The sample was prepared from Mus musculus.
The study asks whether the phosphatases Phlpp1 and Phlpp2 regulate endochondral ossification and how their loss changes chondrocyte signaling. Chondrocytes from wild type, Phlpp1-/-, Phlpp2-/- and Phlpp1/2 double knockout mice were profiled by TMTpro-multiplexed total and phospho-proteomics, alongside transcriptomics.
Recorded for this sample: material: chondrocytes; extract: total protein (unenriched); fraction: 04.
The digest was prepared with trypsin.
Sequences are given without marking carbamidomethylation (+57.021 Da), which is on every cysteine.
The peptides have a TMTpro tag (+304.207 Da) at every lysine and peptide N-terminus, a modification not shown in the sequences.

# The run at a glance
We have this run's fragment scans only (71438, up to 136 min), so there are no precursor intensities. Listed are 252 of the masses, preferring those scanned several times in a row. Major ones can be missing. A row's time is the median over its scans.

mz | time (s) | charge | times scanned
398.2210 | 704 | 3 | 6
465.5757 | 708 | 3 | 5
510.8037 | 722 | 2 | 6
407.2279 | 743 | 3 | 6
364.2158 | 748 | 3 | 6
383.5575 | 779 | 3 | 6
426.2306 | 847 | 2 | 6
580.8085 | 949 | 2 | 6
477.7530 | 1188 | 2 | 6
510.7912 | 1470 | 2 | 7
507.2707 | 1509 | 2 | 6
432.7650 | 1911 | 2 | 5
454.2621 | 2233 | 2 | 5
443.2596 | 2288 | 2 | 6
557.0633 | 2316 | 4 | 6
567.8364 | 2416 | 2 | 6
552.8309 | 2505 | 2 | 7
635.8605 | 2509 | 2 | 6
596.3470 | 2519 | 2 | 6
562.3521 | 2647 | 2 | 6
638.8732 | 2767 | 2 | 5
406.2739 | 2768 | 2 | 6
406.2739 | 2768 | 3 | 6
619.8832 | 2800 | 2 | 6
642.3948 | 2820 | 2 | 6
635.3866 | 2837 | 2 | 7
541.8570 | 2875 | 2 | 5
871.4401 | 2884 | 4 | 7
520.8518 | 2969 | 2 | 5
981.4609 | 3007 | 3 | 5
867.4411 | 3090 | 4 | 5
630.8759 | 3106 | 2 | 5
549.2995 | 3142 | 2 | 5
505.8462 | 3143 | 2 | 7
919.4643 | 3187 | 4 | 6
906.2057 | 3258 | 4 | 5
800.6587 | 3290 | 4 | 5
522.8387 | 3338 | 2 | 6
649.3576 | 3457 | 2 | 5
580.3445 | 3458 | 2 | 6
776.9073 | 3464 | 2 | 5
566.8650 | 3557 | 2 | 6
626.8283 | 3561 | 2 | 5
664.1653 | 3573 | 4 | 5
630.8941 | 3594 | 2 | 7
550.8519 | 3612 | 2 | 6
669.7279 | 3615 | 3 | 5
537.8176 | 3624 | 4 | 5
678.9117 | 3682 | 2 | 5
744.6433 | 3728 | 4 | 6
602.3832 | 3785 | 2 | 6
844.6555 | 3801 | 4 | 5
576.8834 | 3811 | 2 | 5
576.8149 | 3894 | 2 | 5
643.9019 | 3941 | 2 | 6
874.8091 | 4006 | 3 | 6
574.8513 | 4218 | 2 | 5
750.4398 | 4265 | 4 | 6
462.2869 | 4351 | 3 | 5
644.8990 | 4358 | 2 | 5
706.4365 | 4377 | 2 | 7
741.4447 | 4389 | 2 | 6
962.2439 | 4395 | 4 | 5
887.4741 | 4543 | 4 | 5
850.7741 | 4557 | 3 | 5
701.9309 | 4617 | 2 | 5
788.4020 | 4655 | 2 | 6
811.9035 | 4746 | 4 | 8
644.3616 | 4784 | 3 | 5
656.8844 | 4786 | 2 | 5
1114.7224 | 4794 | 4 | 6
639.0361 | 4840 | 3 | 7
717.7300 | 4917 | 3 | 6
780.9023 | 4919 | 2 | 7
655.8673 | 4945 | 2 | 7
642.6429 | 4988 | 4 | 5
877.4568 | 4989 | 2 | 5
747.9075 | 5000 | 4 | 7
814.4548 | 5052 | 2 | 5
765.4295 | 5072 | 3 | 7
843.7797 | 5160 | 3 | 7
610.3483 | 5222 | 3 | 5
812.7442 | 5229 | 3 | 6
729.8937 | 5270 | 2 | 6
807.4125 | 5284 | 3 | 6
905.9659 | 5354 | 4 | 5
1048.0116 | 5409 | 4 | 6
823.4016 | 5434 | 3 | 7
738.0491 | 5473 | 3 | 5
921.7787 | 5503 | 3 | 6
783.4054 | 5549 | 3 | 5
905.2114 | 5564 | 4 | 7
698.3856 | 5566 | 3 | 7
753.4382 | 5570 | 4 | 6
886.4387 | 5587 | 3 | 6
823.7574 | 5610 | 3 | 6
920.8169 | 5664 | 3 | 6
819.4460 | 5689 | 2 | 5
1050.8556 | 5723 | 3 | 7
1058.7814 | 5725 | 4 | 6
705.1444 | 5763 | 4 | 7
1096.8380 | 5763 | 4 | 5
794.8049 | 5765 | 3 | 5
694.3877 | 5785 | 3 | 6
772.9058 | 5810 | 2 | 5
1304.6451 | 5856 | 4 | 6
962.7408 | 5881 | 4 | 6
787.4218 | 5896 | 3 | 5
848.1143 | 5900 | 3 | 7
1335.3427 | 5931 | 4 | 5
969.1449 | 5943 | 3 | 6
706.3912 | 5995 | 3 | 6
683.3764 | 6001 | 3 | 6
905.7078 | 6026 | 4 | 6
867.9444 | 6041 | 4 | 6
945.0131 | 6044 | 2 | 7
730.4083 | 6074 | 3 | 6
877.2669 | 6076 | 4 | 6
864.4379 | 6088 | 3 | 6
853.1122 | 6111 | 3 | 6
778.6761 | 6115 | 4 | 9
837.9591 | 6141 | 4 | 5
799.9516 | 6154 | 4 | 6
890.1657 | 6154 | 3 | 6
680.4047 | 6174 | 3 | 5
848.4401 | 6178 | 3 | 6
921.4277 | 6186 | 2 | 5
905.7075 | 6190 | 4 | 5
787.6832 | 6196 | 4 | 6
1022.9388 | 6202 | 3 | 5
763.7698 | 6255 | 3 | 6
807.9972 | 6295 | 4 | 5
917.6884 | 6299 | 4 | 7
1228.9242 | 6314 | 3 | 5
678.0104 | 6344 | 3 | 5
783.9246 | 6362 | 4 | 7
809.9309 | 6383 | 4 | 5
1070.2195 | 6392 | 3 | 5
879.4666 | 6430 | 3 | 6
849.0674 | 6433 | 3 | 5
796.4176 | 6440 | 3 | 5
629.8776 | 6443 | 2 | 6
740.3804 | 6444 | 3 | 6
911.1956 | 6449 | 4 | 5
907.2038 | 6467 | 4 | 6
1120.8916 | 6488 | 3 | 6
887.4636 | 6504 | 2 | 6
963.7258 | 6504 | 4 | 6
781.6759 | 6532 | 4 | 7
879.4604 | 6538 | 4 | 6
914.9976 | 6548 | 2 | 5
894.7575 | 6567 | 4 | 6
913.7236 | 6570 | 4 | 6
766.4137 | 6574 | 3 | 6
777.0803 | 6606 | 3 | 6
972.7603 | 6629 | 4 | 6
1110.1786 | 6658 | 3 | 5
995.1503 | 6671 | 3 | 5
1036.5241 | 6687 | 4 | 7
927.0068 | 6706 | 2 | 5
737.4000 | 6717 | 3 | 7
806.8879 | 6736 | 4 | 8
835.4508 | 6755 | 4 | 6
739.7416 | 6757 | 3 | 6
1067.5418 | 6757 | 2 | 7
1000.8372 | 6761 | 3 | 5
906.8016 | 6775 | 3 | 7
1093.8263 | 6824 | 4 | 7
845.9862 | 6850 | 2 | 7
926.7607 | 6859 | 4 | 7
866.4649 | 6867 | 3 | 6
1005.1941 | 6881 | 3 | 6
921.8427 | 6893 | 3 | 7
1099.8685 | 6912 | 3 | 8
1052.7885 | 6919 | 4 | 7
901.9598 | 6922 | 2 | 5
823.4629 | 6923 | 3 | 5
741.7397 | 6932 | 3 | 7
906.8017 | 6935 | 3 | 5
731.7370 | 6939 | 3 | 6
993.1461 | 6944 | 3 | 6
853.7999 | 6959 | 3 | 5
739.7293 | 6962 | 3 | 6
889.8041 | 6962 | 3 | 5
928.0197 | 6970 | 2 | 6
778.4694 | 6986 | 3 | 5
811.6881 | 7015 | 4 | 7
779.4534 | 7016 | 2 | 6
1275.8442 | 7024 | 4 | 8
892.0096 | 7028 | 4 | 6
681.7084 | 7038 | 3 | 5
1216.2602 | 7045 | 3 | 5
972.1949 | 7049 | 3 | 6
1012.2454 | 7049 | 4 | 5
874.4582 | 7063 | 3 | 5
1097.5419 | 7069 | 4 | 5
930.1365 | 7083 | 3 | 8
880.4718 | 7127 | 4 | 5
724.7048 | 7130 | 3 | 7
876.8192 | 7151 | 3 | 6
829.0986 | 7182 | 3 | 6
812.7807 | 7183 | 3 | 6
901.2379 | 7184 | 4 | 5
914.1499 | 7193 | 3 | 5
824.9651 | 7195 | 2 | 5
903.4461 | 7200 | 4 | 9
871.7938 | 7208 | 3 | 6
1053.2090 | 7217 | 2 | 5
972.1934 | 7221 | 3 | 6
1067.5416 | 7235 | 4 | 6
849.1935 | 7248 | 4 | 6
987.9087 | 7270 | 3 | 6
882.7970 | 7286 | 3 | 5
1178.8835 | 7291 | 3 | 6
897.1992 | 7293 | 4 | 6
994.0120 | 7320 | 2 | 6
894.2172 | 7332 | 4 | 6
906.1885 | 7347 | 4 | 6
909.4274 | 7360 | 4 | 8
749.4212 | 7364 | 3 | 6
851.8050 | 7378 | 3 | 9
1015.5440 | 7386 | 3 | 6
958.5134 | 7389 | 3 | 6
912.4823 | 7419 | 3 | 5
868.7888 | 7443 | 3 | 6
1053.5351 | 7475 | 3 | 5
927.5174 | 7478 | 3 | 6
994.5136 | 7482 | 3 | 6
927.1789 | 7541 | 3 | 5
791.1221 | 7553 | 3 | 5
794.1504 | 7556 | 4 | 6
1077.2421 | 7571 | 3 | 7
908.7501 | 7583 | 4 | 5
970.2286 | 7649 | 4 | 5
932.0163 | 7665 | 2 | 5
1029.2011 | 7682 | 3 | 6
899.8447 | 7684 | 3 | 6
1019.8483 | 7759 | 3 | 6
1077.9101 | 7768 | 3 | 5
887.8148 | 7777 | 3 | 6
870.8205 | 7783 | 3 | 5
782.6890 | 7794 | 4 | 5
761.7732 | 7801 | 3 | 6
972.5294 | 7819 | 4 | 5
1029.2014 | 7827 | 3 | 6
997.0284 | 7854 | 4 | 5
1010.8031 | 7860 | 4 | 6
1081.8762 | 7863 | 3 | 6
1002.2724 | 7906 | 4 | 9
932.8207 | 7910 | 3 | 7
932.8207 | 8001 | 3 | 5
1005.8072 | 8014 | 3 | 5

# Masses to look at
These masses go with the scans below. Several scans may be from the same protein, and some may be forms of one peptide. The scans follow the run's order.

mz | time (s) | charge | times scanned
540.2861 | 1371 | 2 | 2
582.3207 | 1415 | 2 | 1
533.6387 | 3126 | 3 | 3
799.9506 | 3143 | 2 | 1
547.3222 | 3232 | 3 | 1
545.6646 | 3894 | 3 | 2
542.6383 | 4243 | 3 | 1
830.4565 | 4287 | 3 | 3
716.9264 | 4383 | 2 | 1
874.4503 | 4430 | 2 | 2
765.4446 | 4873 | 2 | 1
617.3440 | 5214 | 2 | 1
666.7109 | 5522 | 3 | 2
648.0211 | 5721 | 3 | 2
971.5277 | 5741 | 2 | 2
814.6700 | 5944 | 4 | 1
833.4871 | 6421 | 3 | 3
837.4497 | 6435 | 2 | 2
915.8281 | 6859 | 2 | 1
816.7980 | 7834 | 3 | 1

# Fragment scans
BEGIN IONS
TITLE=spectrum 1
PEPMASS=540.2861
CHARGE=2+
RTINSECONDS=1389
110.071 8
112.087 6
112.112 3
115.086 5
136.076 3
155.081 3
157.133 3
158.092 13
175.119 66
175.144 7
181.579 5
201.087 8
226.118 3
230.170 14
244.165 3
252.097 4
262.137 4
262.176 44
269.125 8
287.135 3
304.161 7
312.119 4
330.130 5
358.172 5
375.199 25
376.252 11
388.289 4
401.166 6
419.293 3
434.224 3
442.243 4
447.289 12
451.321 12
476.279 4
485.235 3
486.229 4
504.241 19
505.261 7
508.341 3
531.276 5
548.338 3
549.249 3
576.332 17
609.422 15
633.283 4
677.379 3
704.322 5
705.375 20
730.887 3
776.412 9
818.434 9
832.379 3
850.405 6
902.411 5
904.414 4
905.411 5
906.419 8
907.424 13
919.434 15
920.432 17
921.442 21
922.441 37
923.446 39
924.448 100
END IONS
Call: AAEEAER (confidence 99%)
Protein: Hepatocyte growth factor-regulated tyrosine kinase substrate (Hgs, Q99LI8) (or a close relative)
Peak annotations: 112.087 = imm R-NH3; 158.092 = y1-NH3; 175.119 = y1; 287.135 = y2-NH3; 304.161 = y2; 312.119 = internal-AEE-H2O; 330.130 = internal-AEE; 358.172 = y3-NH3; 375.199 = y3; 376.252 = b1; 401.166 = internal-AEEA; 419.293 = a2; 447.289 = b2; 486.229 = y4-H2O; 504.241 = y4; 531.276 = precursor-H2O++; 548.338 = a3; 576.332 = b3; 633.283 = y5; 677.379 = a4; 704.322 = y6; 705.375 = b4; 776.412 = b5

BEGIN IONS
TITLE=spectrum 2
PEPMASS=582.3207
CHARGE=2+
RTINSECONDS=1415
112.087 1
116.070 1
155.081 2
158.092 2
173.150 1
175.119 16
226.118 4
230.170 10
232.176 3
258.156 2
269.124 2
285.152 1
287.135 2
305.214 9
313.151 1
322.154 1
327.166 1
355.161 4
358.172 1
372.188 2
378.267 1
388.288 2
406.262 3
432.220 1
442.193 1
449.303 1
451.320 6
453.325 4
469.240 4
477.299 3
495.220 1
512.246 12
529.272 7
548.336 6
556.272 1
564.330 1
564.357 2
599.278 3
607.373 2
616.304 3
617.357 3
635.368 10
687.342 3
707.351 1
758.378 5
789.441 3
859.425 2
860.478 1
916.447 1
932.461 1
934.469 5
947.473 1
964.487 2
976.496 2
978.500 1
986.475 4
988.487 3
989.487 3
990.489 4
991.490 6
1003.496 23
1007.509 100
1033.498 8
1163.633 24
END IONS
Call: TAASPGAER (confidence 99%)
Protein: G patch domain-containing protein 8 (Gpatch8, A2A6A1)
Peak annotations: 112.087 = imm R-NH3; 158.092 = y1-NH3; 175.119 = y1; 226.118 = internal-PGA; 287.135 = y2-NH3; 305.214 = cleaved tag; 313.151 = internal-ASPG; 327.166 = internal-AASP; 355.161 = internal-PGAE; 358.172 = y3-NH3; 378.267 = a1; 406.262 = b1; 432.220 = y4; 449.303 = a2; 477.299 = b2; 512.246 = y5-NH3; 529.272 = y5; 548.336 = b3; 599.278 = y6-NH3; 607.373 = a4; 616.304 = y6; 617.357 = b4-H2O; 635.368 = b4; 687.342 = y7; 758.378 = y8; 789.441 = b6; 860.478 = b7; 1163.633 = precursor

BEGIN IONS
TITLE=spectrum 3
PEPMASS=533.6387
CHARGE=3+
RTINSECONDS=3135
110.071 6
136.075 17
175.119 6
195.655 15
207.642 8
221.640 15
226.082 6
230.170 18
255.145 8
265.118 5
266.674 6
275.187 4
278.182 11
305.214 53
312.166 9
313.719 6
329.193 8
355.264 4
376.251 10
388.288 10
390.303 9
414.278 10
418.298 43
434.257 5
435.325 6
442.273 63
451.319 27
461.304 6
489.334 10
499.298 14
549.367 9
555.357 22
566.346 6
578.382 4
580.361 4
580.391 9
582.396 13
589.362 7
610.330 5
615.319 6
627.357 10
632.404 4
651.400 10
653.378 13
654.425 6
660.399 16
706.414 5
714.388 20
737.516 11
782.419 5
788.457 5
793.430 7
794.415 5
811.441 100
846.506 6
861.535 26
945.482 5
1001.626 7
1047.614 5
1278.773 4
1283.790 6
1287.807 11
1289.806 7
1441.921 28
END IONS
Call: LNQQPSQGLGPR (confidence 90%)
Protein: Guanine nucleotide-binding protein-like 1 (Gnl1, P36916)
Peak annotations: 175.119 = y1; 221.640 = y4++; 255.145 = y2-NH3; 305.214 = cleaved tag; 312.166 = y3-NH3; 329.193 = y3; 390.303 = a1; 418.298 = b1; 442.273 = y4; 499.298 = y5; 610.330 = y6-NH3; 627.357 = y6; 632.404 = a3; 660.399 = b3; 714.388 = y7; 788.457 = b4; 793.430 = y8-H2O; 794.415 = y8-NH3; 811.441 = y8

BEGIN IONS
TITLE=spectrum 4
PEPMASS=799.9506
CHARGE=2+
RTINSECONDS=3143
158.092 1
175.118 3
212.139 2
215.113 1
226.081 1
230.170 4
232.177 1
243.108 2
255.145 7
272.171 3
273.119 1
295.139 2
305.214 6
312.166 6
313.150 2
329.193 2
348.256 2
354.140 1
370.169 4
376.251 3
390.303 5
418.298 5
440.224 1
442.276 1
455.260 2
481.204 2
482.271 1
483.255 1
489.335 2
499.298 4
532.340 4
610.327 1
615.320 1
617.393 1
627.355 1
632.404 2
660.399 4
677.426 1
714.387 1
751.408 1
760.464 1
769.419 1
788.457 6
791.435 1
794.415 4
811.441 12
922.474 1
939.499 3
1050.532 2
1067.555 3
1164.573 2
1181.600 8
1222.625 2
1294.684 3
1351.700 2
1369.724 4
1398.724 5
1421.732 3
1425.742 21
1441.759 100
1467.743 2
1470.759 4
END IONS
Same neutral mass as scan 3, in a different charge state and at about the same time. The peaks in common include scan 3's b4, y1, y3, y4, y5, y6, y7 and y8.
Call: LNQQPSQGLGPR (confidence 99%)
Protein: Guanine nucleotide-binding protein-like 1 (Gnl1, P36916)
Peak annotations: 158.092 = y1-NH3; 175.118 = y1; 255.145 = y2-NH3; 272.171 = y2; 273.119 = internal-SQG; 295.139 = internal-QPS-H2O; 305.214 = cleaved tag; 312.166 = y3-NH3; 313.150 = internal-QPS; 329.193 = y3; 370.169 = internal-PSQG; 390.303 = a1; 418.298 = b1; 442.276 = y4; 482.271 = y5-NH3; 483.255 = internal-PSQGL; 499.298 = y5; 532.340 = b2; 610.327 = y6-NH3; 627.355 = y6; 632.404 = a3; 660.399 = b3; 714.387 = y7; 760.464 = a4; 788.457 = b4; 791.435 = precursor-NH3++; 794.415 = y8-NH3; 811.441 = y8; 922.474 = y9-NH3; 939.499 = y9; 1050.532 = y10-NH3; 1067.555 = y10; 1164.573 = y11-NH3; 1181.600 = y11

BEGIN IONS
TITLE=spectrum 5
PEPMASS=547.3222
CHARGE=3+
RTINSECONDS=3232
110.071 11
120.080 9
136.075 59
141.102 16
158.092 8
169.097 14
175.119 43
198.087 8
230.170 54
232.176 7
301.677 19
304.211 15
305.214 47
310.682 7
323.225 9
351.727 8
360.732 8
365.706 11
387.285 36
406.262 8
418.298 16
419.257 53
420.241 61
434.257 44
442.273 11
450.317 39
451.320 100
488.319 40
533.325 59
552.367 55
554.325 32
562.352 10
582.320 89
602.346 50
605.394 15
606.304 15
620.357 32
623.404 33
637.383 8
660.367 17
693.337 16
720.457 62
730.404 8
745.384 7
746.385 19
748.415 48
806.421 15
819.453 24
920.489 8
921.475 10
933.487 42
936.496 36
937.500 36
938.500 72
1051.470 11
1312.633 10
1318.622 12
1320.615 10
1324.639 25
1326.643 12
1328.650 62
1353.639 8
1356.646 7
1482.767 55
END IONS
Call: DISQATPATK (confidence 99%)
Protein: G patch domain-containing protein 8 (Gpatch8, A2A6A1)
Peak annotations: 305.214 = cleaved tag; 351.727 = y4-H2O++; 360.732 = y4++; 420.241 = b1; 451.320 = y1; 533.325 = b2; 552.367 = y2; 554.325 = y8++; 602.346 = b3-H2O; 605.394 = y3-H2O; 620.357 = b3; 623.404 = y3; 720.457 = y4; 730.404 = b4-H2O; 748.415 = b4; 819.453 = b5
Probably mixed in: EGDSLLR, charge 2, m/z 547.31; its peaks: 175.119 = y1; 488.319 = y4; 606.304 = b3; 660.367 = y6; 693.337 = b4; 806.421 = b5

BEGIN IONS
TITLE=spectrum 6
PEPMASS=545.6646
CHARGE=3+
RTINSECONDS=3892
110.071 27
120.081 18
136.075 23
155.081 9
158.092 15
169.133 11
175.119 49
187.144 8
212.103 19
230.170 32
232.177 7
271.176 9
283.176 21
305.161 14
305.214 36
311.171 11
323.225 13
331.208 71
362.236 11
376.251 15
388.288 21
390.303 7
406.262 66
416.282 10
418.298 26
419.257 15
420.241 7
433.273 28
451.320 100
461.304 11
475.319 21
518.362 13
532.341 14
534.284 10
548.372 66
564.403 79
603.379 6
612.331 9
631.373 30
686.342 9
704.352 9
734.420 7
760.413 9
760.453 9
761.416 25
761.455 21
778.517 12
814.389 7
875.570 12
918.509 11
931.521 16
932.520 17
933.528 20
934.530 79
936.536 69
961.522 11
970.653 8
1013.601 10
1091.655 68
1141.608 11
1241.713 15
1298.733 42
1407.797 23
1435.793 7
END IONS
Call: TPQEPGGVLK selected as M+1 (confidence 99%)
Protein: Guanine nucleotide-binding protein-like 1 (Gnl1, P36916)
Peak annotations: 212.103 = internal-PGG; 305.214 = cleaved tag; 311.171 = internal-PGGV; 406.262 = b1; 451.320 = y1; 475.319 = a2; 564.403 = y2; 603.379 = a3; 631.373 = b3; 760.413 = b4; 761.416 = b4 13C

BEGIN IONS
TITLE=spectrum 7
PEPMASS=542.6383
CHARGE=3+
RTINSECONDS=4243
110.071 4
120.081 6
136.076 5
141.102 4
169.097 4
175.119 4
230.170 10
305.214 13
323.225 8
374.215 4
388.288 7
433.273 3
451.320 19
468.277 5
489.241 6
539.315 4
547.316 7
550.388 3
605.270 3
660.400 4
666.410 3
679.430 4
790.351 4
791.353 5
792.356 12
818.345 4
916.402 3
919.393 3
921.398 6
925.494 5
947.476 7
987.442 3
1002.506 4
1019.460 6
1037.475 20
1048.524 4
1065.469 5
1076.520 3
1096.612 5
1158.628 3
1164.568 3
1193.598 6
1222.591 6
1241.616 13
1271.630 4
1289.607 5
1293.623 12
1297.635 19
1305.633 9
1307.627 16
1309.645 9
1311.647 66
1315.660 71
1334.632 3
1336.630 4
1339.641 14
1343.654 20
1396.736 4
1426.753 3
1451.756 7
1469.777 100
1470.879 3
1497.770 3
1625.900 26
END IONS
Call: YALTGDEVK and a sodium ion in place of a proton (+21.982 Da), position not fixed by the fragments (confidence 40%)
Protein: Small ribosomal subunit protein eS4 (Rps4x, P62702), if the peptide is right
Peak annotations: 136.076 = imm Y; 305.214 = cleaved tag; 451.320 = y1; 468.277 = b1; 539.315 = b2; 550.388 = y2; 679.430 = y3; 947.476 = b6; 1048.524 = a7; 1076.520 = b7; 1158.628 = y8; 1625.900 = precursor

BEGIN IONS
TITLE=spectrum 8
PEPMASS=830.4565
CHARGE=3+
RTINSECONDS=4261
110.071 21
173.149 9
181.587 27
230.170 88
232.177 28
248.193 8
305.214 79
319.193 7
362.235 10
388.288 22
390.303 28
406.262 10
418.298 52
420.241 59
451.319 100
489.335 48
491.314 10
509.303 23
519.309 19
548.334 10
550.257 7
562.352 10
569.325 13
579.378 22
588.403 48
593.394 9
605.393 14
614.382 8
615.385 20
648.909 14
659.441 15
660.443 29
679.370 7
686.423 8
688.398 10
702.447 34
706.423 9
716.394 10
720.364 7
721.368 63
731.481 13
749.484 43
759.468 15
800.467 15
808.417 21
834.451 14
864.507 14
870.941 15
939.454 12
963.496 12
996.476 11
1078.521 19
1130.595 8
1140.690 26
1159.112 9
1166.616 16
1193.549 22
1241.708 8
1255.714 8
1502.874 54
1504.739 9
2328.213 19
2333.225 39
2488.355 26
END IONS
Call: DVSDIEDDKDGIQK (confidence 99%)
Protein: Hexokinase-2 (Hk2, O08528)
Peak annotations: 305.214 = cleaved tag; 420.241 = b1; 451.319 = y1; 491.314 = a2; 519.309 = b2; 562.352 = y2-NH3; 579.378 = y2; 648.909 = y6++; 706.423 = y7++; 721.368 = b4; 749.484 = y4; 834.451 = b5; 864.507 = y5; 870.941 = b10++; 963.496 = b6; 1078.521 = b7; 1193.549 = b8

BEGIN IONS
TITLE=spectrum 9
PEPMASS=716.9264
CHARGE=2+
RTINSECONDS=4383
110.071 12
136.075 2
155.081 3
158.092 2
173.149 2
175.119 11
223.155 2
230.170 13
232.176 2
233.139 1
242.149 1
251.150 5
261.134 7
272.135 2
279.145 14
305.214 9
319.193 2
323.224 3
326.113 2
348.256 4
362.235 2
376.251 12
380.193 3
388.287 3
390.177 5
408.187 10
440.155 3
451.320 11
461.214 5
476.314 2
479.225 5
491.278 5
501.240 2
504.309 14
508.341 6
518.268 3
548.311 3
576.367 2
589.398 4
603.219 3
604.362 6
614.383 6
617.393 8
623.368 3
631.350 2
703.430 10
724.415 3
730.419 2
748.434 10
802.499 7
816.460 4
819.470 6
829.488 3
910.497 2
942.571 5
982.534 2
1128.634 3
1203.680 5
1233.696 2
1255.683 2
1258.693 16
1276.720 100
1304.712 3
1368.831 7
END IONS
Call: GEIVVIGATNR (confidence 99%)
Protein: ATPase family AAA domain-containing protein 2 (Atad2, Q8CDM1)
Peak annotations: 158.092 = y1-NH3; 175.119 = y1; 272.135 = y2-NH3; 305.214 = cleaved tag; 362.235 = b1; 491.278 = b2; 501.240 = y5-NH3; 518.268 = y5; 576.367 = a3; 604.362 = b3; 631.350 = y6; 703.430 = b4; 730.419 = y7; 802.499 = b5; 829.488 = y8; 942.571 = y9

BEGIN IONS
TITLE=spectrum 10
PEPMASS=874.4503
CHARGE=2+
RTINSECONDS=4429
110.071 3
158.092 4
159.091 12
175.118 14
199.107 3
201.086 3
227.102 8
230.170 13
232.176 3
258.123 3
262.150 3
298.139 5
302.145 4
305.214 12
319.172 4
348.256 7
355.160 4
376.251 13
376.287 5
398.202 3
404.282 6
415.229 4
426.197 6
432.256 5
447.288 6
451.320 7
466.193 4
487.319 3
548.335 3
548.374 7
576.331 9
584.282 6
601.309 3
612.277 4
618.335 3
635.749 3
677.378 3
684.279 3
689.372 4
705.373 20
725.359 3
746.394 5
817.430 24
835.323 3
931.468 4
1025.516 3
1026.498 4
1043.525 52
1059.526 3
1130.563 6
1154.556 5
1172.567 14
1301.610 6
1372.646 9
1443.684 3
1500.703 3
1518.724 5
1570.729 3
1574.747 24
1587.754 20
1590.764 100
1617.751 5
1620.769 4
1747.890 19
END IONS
Call: AAEEPEAGAWLGSR (confidence 99%)
Protein: Vesicle transport protein SFT2C (Sft2d3, Q9CSV6)
Peak annotations: 158.092 = y1-NH3; 159.091 = imm W; 175.118 = y1; 199.107 = internal-EP-CO; 201.086 = internal-AE; 227.102 = internal-EP; 258.123 = internal-AW; 262.150 = y2; 298.139 = internal-PEA; 302.145 = y3-NH3; 305.214 = cleaved tag; 319.172 = y3; 348.256 = a1; 355.160 = internal-PEAG; 376.251 = b1; 415.229 = y4-NH3; 426.197 = internal-PEAGA; 432.256 = y4; 447.288 = b2; 548.335 = a3; 576.331 = b3; 601.309 = y5-NH3; 612.277 = internal-PEAGAW; 618.335 = y5; 677.378 = a4; 689.372 = y6; 705.373 = b4; 746.394 = y7; 817.430 = y8; 931.468 = b6; 1025.516 = y10-H2O; 1026.498 = y10-NH3; 1043.525 = y10; 1059.526 = b8; 1130.563 = b9; 1154.556 = y11-H2O; 1172.567 = y11; 1301.610 = y12; 1372.646 = y13; 1747.890 = precursor

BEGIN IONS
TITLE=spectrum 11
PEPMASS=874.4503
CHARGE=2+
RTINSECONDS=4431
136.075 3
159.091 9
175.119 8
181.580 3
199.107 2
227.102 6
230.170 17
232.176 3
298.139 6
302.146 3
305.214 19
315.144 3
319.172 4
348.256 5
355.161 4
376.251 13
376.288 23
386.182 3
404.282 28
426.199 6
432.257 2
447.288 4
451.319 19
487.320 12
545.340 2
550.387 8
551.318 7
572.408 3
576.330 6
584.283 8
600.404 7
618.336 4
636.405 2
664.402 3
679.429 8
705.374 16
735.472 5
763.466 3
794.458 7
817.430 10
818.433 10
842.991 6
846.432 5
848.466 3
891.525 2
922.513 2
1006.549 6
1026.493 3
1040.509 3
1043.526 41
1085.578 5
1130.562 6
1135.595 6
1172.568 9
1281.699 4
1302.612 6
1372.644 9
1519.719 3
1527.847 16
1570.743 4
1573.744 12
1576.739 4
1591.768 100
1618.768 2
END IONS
The same precursor as scan 10 and at about the same time. The peaks in common include scan 10's y1, y3, y4, y5, y8, y10, y11 and y13.
Call: AAEEPEAGAWLGSR (confidence 99%)
Protein: Vesicle transport protein SFT2C (Sft2d3, Q9CSV6)
Peak annotations: 159.091 = imm W; 175.119 = y1; 298.139 = internal-PEA; 302.146 = y3-NH3; 305.214 = cleaved tag; 315.144 = internal-GAW; 319.172 = y3; 348.256 = a1; 355.161 = internal-PEAG; 376.251 = b1; 386.182 = internal-AGAW; 426.199 = internal-PEAGA; 432.257 = y4; 447.288 = b2; 576.330 = b3; 618.336 = y5; 705.374 = b4; 817.430 = y8; 818.433 = y8 13C; 1026.493 = y10-NH3; 1043.526 = y10; 1130.562 = b9; 1172.568 = y11; 1372.644 = y13

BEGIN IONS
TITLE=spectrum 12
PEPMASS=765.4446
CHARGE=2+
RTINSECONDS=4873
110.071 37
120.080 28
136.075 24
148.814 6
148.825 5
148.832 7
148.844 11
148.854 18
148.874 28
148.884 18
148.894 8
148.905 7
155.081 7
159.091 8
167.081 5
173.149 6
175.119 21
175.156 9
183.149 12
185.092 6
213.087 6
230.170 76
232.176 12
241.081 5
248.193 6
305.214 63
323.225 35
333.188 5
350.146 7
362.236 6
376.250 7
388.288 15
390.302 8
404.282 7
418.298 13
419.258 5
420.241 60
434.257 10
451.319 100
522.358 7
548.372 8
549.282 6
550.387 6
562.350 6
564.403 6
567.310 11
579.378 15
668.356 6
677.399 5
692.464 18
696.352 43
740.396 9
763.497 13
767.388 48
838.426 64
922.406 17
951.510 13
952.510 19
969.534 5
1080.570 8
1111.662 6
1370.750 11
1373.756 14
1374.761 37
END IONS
Call: DFEAALQK (confidence 99%)
Protein: ATPase family AAA domain-containing protein 2 (Atad2, Q8CDM1)
Peak annotations: 120.080 = imm F; 305.214 = cleaved tag; 420.241 = b1; 451.319 = y1; 562.350 = y2-NH3; 567.310 = b2; 579.378 = y2; 668.356 = a3; 692.464 = y3; 696.352 = b3; 763.497 = y4; 767.388 = b4; 838.426 = b5; 951.510 = b6

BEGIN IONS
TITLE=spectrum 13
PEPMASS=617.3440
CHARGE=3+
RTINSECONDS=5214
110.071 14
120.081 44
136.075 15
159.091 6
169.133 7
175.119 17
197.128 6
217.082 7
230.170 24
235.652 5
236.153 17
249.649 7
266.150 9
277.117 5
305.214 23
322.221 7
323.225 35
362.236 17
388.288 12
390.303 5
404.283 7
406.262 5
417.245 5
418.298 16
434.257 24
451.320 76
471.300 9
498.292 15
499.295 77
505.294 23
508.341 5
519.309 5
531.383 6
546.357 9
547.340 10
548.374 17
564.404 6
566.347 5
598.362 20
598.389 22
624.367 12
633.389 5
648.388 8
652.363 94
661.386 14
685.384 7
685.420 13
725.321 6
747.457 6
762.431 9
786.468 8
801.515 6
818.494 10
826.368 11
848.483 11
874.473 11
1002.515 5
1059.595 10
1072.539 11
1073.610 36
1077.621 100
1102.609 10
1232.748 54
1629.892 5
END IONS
Call: EAFPVSETSFK (confidence 99%)
Protein: TBC1 domain family member 1 (Tbc1d1, Q60949)
Peak annotations: 120.081 = imm F; 305.214 = cleaved tag; 406.262 = a1; 434.257 = b1; 451.320 = y1; 505.294 = b2; 598.389 = y2; 624.367 = a3; 652.363 = b3; 685.420 = y3; 786.468 = y4; 848.483 = b5
Probably mixed in: EINTFLTSGNYER, charge 3, m/z 616.65; its peaks: 175.119 = y1; 547.340 = b2; 661.386 = b3; 725.321 = y6; 762.431 = b4; 826.368 = y7

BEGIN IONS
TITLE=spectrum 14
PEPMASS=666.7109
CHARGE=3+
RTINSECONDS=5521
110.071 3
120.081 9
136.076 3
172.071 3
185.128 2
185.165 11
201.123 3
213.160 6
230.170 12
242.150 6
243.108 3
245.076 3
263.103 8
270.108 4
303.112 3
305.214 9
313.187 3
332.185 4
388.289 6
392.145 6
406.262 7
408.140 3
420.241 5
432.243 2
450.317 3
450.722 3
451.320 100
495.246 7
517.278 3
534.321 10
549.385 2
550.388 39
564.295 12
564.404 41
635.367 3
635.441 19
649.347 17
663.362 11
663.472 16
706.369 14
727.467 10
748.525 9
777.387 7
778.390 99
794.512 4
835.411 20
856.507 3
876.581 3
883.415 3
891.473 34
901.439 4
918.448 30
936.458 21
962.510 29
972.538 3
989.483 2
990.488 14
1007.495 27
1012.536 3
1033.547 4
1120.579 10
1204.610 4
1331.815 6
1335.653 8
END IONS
Call: DSGVDIAAGNMLVK (confidence 99%)
Protein: Trifunctional purine biosynthetic protein adenosine-3 (Gart, Q64737)
Peak annotations: 172.071 = internal-GN; 185.128 = internal-IA; 185.165 = internal-LV-CO; 213.160 = internal-LV; 243.108 = internal-AGN; 303.112 = internal-GNM; 305.214 = cleaved tag; 313.187 = internal-IAAG; 420.241 = b1; 451.320 = y1; 550.388 = y2; 564.295 = b3; 635.367 = a4; 663.362 = b4; 663.472 = y3; 778.390 = b5; 794.512 = y4; 891.473 = b6; 962.510 = b7; 1033.547 = b8; 1204.610 = b10; 1335.653 = b11
Probably mixed in: TQDGETALQLAIK, charge 3, m/z 666.06; its peaks: 534.321 = b2; 564.404 = y2; 635.441 = y3; 649.347 = b3; 706.369 = b4; 748.525 = y4; 835.411 = b5; 876.581 = y5; 936.458 = b6; 1007.495 = b7; 1120.579 = b8

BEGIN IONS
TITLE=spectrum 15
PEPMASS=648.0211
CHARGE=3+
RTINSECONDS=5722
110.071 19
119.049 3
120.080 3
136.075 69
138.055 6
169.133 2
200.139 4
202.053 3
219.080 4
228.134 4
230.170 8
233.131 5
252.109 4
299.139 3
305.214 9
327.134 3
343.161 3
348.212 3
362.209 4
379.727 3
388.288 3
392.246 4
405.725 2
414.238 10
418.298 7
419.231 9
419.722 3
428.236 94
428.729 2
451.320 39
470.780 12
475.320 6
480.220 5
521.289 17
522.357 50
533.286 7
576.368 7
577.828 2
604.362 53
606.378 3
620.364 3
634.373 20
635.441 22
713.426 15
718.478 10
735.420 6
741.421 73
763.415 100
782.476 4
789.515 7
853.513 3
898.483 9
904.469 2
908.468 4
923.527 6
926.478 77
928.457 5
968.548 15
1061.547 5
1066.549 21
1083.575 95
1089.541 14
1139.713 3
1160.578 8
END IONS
Call: SEIEYYAM(ox)LAK (confidence 99%)
Protein: Large ribosomal subunit protein eL30 (Rpl30, P62889)
Peak annotations: 136.075 = imm Y; 219.080 = internal-AM(ox); 299.139 = internal-YY-CO; 305.214 = cleaved tag; 327.134 = internal-YY; 392.246 = b1; 451.320 = y1; 521.289 = b2; 522.357 = y2; 606.378 = a3; 634.373 = b3; 635.441 = y3; 718.478 = y4-CH4SO; 735.420 = a4; 763.415 = b4; 782.476 = y4; 789.515 = y5-CH4SO; 853.513 = y5; 898.483 = a5; 908.468 = b5-H2O; 926.478 = b5; 1061.547 = a6; 1089.541 = b6; 1160.578 = b7

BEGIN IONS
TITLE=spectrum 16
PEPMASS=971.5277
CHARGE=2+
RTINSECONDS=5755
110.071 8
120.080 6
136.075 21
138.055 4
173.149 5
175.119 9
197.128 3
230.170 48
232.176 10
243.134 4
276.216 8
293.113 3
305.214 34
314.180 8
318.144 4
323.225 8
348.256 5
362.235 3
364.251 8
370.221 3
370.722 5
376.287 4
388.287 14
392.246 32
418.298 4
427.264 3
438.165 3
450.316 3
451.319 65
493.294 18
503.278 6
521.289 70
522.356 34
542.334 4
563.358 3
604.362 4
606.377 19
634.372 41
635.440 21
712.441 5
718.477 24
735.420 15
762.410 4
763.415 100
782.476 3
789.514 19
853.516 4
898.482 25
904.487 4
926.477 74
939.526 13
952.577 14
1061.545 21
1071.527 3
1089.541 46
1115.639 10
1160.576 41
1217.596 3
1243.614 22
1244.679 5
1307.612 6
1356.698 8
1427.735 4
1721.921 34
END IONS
The same neutral mass as scan 15, in a different charge state. Shared peaks include scan 15's b5, b6, b7, y1, y2, y3, y4 and y5.
Call: SEIEYYAM(ox)LAK (confidence 99%)
Protein: Large ribosomal subunit protein eL30 (Rpl30, P62889)
Peak annotations: 136.075 = imm Y; 243.134 = internal-EI; 293.113 = internal-EY; 305.214 = cleaved tag; 364.251 = a1; 392.246 = b1; 427.264 = y5++; 451.319 = y1; 493.294 = a2; 503.278 = b2-H2O; 521.289 = b2; 522.356 = y2; 606.377 = a3; 634.372 = b3; 635.440 = y3; 718.477 = y4-CH4SO; 735.420 = a4; 763.415 = b4; 782.476 = y4; 789.514 = y5-CH4SO; 853.516 = y5; 898.482 = a5; 926.477 = b5; 939.526 = precursor-CH4SO++; 952.577 = y6-CH4SO; 1061.545 = a6; 1071.527 = b6-H2O; 1089.541 = b6; 1115.639 = y7-CH4SO; 1160.576 = b7; 1243.614 = b8-CH4SO; 1244.679 = y8-CH4SO; 1307.612 = b8; 1356.698 = b9-CH4SO; 1427.735 = b10-CH4SO

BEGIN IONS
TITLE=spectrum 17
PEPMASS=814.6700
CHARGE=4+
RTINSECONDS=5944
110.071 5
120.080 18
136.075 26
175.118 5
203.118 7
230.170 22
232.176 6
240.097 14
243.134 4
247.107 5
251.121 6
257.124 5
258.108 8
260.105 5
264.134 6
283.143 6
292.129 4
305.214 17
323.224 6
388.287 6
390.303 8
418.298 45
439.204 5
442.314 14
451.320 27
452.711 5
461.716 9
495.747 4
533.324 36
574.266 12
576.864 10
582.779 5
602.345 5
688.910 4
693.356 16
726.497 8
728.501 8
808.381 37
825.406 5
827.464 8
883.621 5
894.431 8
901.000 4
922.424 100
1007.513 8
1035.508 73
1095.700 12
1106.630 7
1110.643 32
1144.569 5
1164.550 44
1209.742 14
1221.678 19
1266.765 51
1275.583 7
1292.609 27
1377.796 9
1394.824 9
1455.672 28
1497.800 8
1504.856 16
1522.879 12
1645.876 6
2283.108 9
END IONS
Call: IDCDNLEQYFMQQGGGPDKK (confidence 99%)
Protein: ATP-dependent RNA helicase DDX1 (Ddx1, Q91VR5)
Peak annotations: 120.080 = imm F; 136.075 = imm Y; 240.097 = internal-EQ-H2O; 243.134 = internal-LE; 257.124 = internal-QQ; 258.108 = internal-EQ; 260.105 = internal-MQ; 264.134 = internal-QY-CO; 292.129 = internal-QY; 305.214 = cleaved tag; 390.303 = a1; 418.298 = b1; 442.314 = y2++; 451.320 = y1; 533.324 = b2; 576.864 = y5++; 688.910 = y8-H2O++; 693.356 = b3; 808.381 = b4; 827.464 = y10++; 883.621 = y2; 894.431 = a5; 901.000 = y11++; 922.424 = b5; 1007.513 = a6; 1035.508 = b6; 1095.700 = y4; 1164.550 = b7; 1209.742 = y6; 1266.765 = y7; 1275.583 = b8-NH3; 1292.609 = b8; 1377.796 = y8-NH3; 1394.824 = y8; 1455.672 = b9; 1522.879 = y9

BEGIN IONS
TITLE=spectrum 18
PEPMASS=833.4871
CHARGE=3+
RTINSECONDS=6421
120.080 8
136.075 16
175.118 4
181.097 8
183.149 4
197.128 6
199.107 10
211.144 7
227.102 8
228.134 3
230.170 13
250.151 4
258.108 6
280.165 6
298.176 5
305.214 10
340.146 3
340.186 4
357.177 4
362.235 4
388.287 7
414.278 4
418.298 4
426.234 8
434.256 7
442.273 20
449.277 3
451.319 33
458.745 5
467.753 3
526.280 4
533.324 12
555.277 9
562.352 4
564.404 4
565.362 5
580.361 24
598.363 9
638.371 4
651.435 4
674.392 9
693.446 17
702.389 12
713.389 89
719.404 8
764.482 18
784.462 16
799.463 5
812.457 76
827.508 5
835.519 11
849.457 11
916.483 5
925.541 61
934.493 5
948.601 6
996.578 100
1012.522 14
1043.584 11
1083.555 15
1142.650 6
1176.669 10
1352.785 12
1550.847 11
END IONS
Call: GHVDVLAPTVQELAALEK (confidence 99%)
Protein: ATP-dependent RNA helicase DDX1 (Ddx1, Q91VR5)
Peak annotations: 181.097 = internal-PT-H2O; 199.107 = internal-PT; 228.134 = internal-VQ; 250.151 = b2++; 258.108 = internal-QE; 280.165 = internal-PTV-H2O; 298.176 = internal-PTV; 305.214 = cleaved tag; 357.177 = internal-VQE; 362.235 = b1; 426.234 = internal-PTVQ; 451.319 = y1; 555.277 = internal-PTVQE; 562.352 = y2-H2O; 580.361 = y2; 598.363 = b3; 638.371 = b10-H2O++; 693.446 = y3; 713.389 = b4; 764.482 = y4; 784.462 = a5; 812.457 = b5; 835.519 = y5; 925.541 = b6; 948.601 = y6; 996.578 = b7; 1176.669 = b9-H2O; 1550.847 = b12
Probably mixed in: HPYFYAPELLYYANK, charge 3, m/z 833.12; its peaks: 565.362 = y2; 702.389 = b3; 799.463 = y4; 849.457 = b4; 1012.522 = b5; 1083.555 = b6

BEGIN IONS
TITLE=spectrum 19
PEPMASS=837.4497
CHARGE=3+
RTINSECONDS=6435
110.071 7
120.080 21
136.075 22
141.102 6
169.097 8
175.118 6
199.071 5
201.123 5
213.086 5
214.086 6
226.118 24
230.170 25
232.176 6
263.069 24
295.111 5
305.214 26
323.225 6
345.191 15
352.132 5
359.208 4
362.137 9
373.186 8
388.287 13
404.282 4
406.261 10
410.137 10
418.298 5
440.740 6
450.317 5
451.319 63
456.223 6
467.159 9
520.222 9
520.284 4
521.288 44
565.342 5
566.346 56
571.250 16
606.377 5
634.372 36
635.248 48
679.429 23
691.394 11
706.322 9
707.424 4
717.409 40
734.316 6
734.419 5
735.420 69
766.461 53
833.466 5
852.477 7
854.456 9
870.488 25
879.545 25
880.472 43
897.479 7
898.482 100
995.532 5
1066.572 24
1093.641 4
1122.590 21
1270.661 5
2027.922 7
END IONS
Call: TDITYPAGFM(ox)DVISIDK (confidence 99%)
Protein: Small ribosomal subunit protein eS4 (Rps4x, P62702)
Peak annotations: 120.080 = imm F; 136.075 = imm Y; 141.102 = internal-PA-CO; 169.097 = internal-PA; 201.123 = internal-IS; 226.118 = internal-PAG; 263.069 = internal-M(ox)D; 295.111 = internal-FM(ox); 305.214 = cleaved tag; 352.132 = internal-GFM(ox); 362.137 = internal-M(ox)DV; 373.186 = internal-PAGF; 406.261 = b1; 410.137 = internal-FM(ox)D; 451.319 = y1; 467.159 = internal-GFM(ox)D; 520.222 = internal-PAGFM(ox); 521.288 = b2; 566.346 = y2; 606.377 = a3; 634.372 = b3; 635.248 = internal-PAGFM(ox)D; 679.429 = y3; 707.424 = a4; 717.409 = b4-H2O; 735.420 = b4; 766.461 = y4; 870.488 = a5; 879.545 = y5; 880.472 = b5-H2O; 898.482 = b5; 995.532 = b6; 1066.572 = b7; 1093.641 = y7; 1270.661 = b9

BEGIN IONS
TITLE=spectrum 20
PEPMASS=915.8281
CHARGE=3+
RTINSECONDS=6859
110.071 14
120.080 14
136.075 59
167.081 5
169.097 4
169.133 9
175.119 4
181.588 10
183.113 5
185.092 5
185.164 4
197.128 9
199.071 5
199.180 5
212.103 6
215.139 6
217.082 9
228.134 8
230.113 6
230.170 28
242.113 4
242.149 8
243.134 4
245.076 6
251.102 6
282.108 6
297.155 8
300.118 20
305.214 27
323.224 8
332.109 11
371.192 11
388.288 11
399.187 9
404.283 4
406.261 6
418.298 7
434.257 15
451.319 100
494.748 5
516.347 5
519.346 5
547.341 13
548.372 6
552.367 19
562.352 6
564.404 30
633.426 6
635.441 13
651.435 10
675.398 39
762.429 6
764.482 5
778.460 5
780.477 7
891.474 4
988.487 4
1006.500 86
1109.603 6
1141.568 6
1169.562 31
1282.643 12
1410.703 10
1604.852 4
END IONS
Call: ELQSEDYLQIITDEEALK (confidence 99%)
Protein: DNA topoisomerase 2-binding protein 1 (Topbp1, Q6ZQF0)
Peak annotations: 136.075 = imm Y; 197.128 = internal-IT-H2O; 199.071 = internal-SE-H2O; 215.139 = internal-IT; 217.082 = internal-SE; 242.149 = internal-LQ; 245.076 = internal-ED; 305.214 = cleaved tag; 332.109 = internal-SED; 406.261 = a1; 434.257 = b1; 451.319 = y1; 519.346 = a2; 547.341 = b2; 564.404 = y2; 635.441 = y3; 675.398 = b3; 762.429 = b4; 764.482 = y4; 891.474 = b5; 988.487 = b6-H2O; 1006.500 = b6; 1109.603 = y7; 1141.568 = a7; 1169.562 = b7; 1282.643 = b8; 1410.703 = b9

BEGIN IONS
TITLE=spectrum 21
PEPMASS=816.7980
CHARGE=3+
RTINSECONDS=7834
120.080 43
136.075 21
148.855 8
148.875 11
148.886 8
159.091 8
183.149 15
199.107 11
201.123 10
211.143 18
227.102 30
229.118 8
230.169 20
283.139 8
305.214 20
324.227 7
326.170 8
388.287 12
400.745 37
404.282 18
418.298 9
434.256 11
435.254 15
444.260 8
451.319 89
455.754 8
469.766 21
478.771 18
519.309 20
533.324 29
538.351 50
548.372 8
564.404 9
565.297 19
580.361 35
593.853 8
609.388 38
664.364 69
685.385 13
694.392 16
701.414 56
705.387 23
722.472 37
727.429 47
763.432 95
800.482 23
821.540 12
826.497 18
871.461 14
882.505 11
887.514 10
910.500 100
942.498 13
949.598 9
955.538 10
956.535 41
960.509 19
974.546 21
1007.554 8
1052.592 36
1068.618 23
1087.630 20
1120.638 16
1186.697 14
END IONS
Call: EMVVFPLLYPEVFEK (confidence 99%)
Protein: ATPase family AAA domain-containing protein 2 (Atad2, Q8CDM1)
Peak annotations: 120.080 = imm F; 136.075 = imm Y; 183.149 = internal-PL-CO; 199.107 = internal-PE-CO; 201.123 = internal-EV-CO; 211.143 = internal-PL; 227.102 = internal-PE; 229.118 = internal-EV; 305.214 = cleaved tag; 324.227 = internal-PLL; 326.170 = internal-PEV; 434.256 = b1; 451.319 = y1; 565.297 = b2; 580.361 = y2; 664.364 = b3; 727.429 = y3; 763.432 = b4; 826.497 = y4; 882.505 = a5; 910.500 = b5; 955.538 = y5; 1007.554 = b6; 1052.592 = y6; 1120.638 = b7
Probably mixed in: VEPAVSSIVNSIQVLASK, charge 3, m/z 817.16; its peaks: 533.324 = b2; 538.351 = y2; 609.388 = y3; 701.414 = b4; 722.472 = y4; 800.482 = b5; 821.540 = y5; 887.514 = b6; 949.598 = y6; 974.546 = b7; 1087.630 = b8; 1186.697 = b9

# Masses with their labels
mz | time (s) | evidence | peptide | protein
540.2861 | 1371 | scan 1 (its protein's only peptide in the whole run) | AAEEAER | Hgs (or a close relative) (rests on one peptide)
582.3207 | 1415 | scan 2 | TAASPGAER | Gpatch8
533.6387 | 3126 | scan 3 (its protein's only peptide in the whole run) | LNQQPSQGLGPR | Gnl1 (rests on one peptide)
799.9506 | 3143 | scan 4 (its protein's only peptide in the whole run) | LNQQPSQGLGPR | Gnl1 (rests on one peptide)
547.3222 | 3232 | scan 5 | DISQATPATK | Gpatch8
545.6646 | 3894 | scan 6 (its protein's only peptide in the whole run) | TPQEPGGVLK selected as M+1 | Gnl1 (rests on one peptide)
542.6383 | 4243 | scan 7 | YALTGDEVK with a sodium ion in place of a proton (+21.982 Da); the site is not settled (only a guess) | Rps4x, if the peptide is right
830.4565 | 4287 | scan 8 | DVSDIEDDKDGIQK | Hk2
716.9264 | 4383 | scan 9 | GEIVVIGATNR | Atad2
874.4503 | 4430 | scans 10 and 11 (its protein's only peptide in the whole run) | AAEEPEAGAWLGSR | Sft2d3 (rests on one peptide)
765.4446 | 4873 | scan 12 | DFEAALQK | Atad2
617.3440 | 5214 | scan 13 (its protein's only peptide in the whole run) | EAFPVSETSFK | Tbc1d1 (rests on one peptide)
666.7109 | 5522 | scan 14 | DSGVDIAAGNMLVK | Gart
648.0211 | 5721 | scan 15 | SEIEYYAM(ox)LAK | Rpl30
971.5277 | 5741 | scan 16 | SEIEYYAM(ox)LAK | Rpl30
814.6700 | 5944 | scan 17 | IDCDNLEQYFMQQGGGPDKK | Ddx1
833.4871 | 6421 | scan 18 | GHVDVLAPTVQELAALEK | Ddx1
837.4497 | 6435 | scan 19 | TDITYPAGFM(ox)DVISIDK | Rps4x
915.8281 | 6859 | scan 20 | ELQSEDYLQIITDEEALK | Topbp1
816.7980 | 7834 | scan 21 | EMVVFPLLYPEVFEK | Atad2

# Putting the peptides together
- Scans 2 and 5: 2 peptides of G patch domain-containing protein 8 (Gpatch8, A2A6A1). These scans cover residues 448-456 and 512-521 of its 1505 residues.
- Scans 3, 4 and 6: 2 peptides of Guanine nucleotide-binding protein-like 1 (Gnl1, P36916). These scans cover residues 63-74 and 263-272 of its 607 residues.
- Scans 9, 12 and 21: 3 peptides of ATPase family AAA domain-containing protein 2 (Atad2, Q8CDM1). These scans cover residues 95-109, 221-231 and 333-340 of its 1040 residues.
- Scans 17 and 18: 2 peptides of ATP-dependent RNA helicase DDX1 (Ddx1, Q91VR5). These scans cover residues 517-536 and 703-720 of its 740 residues.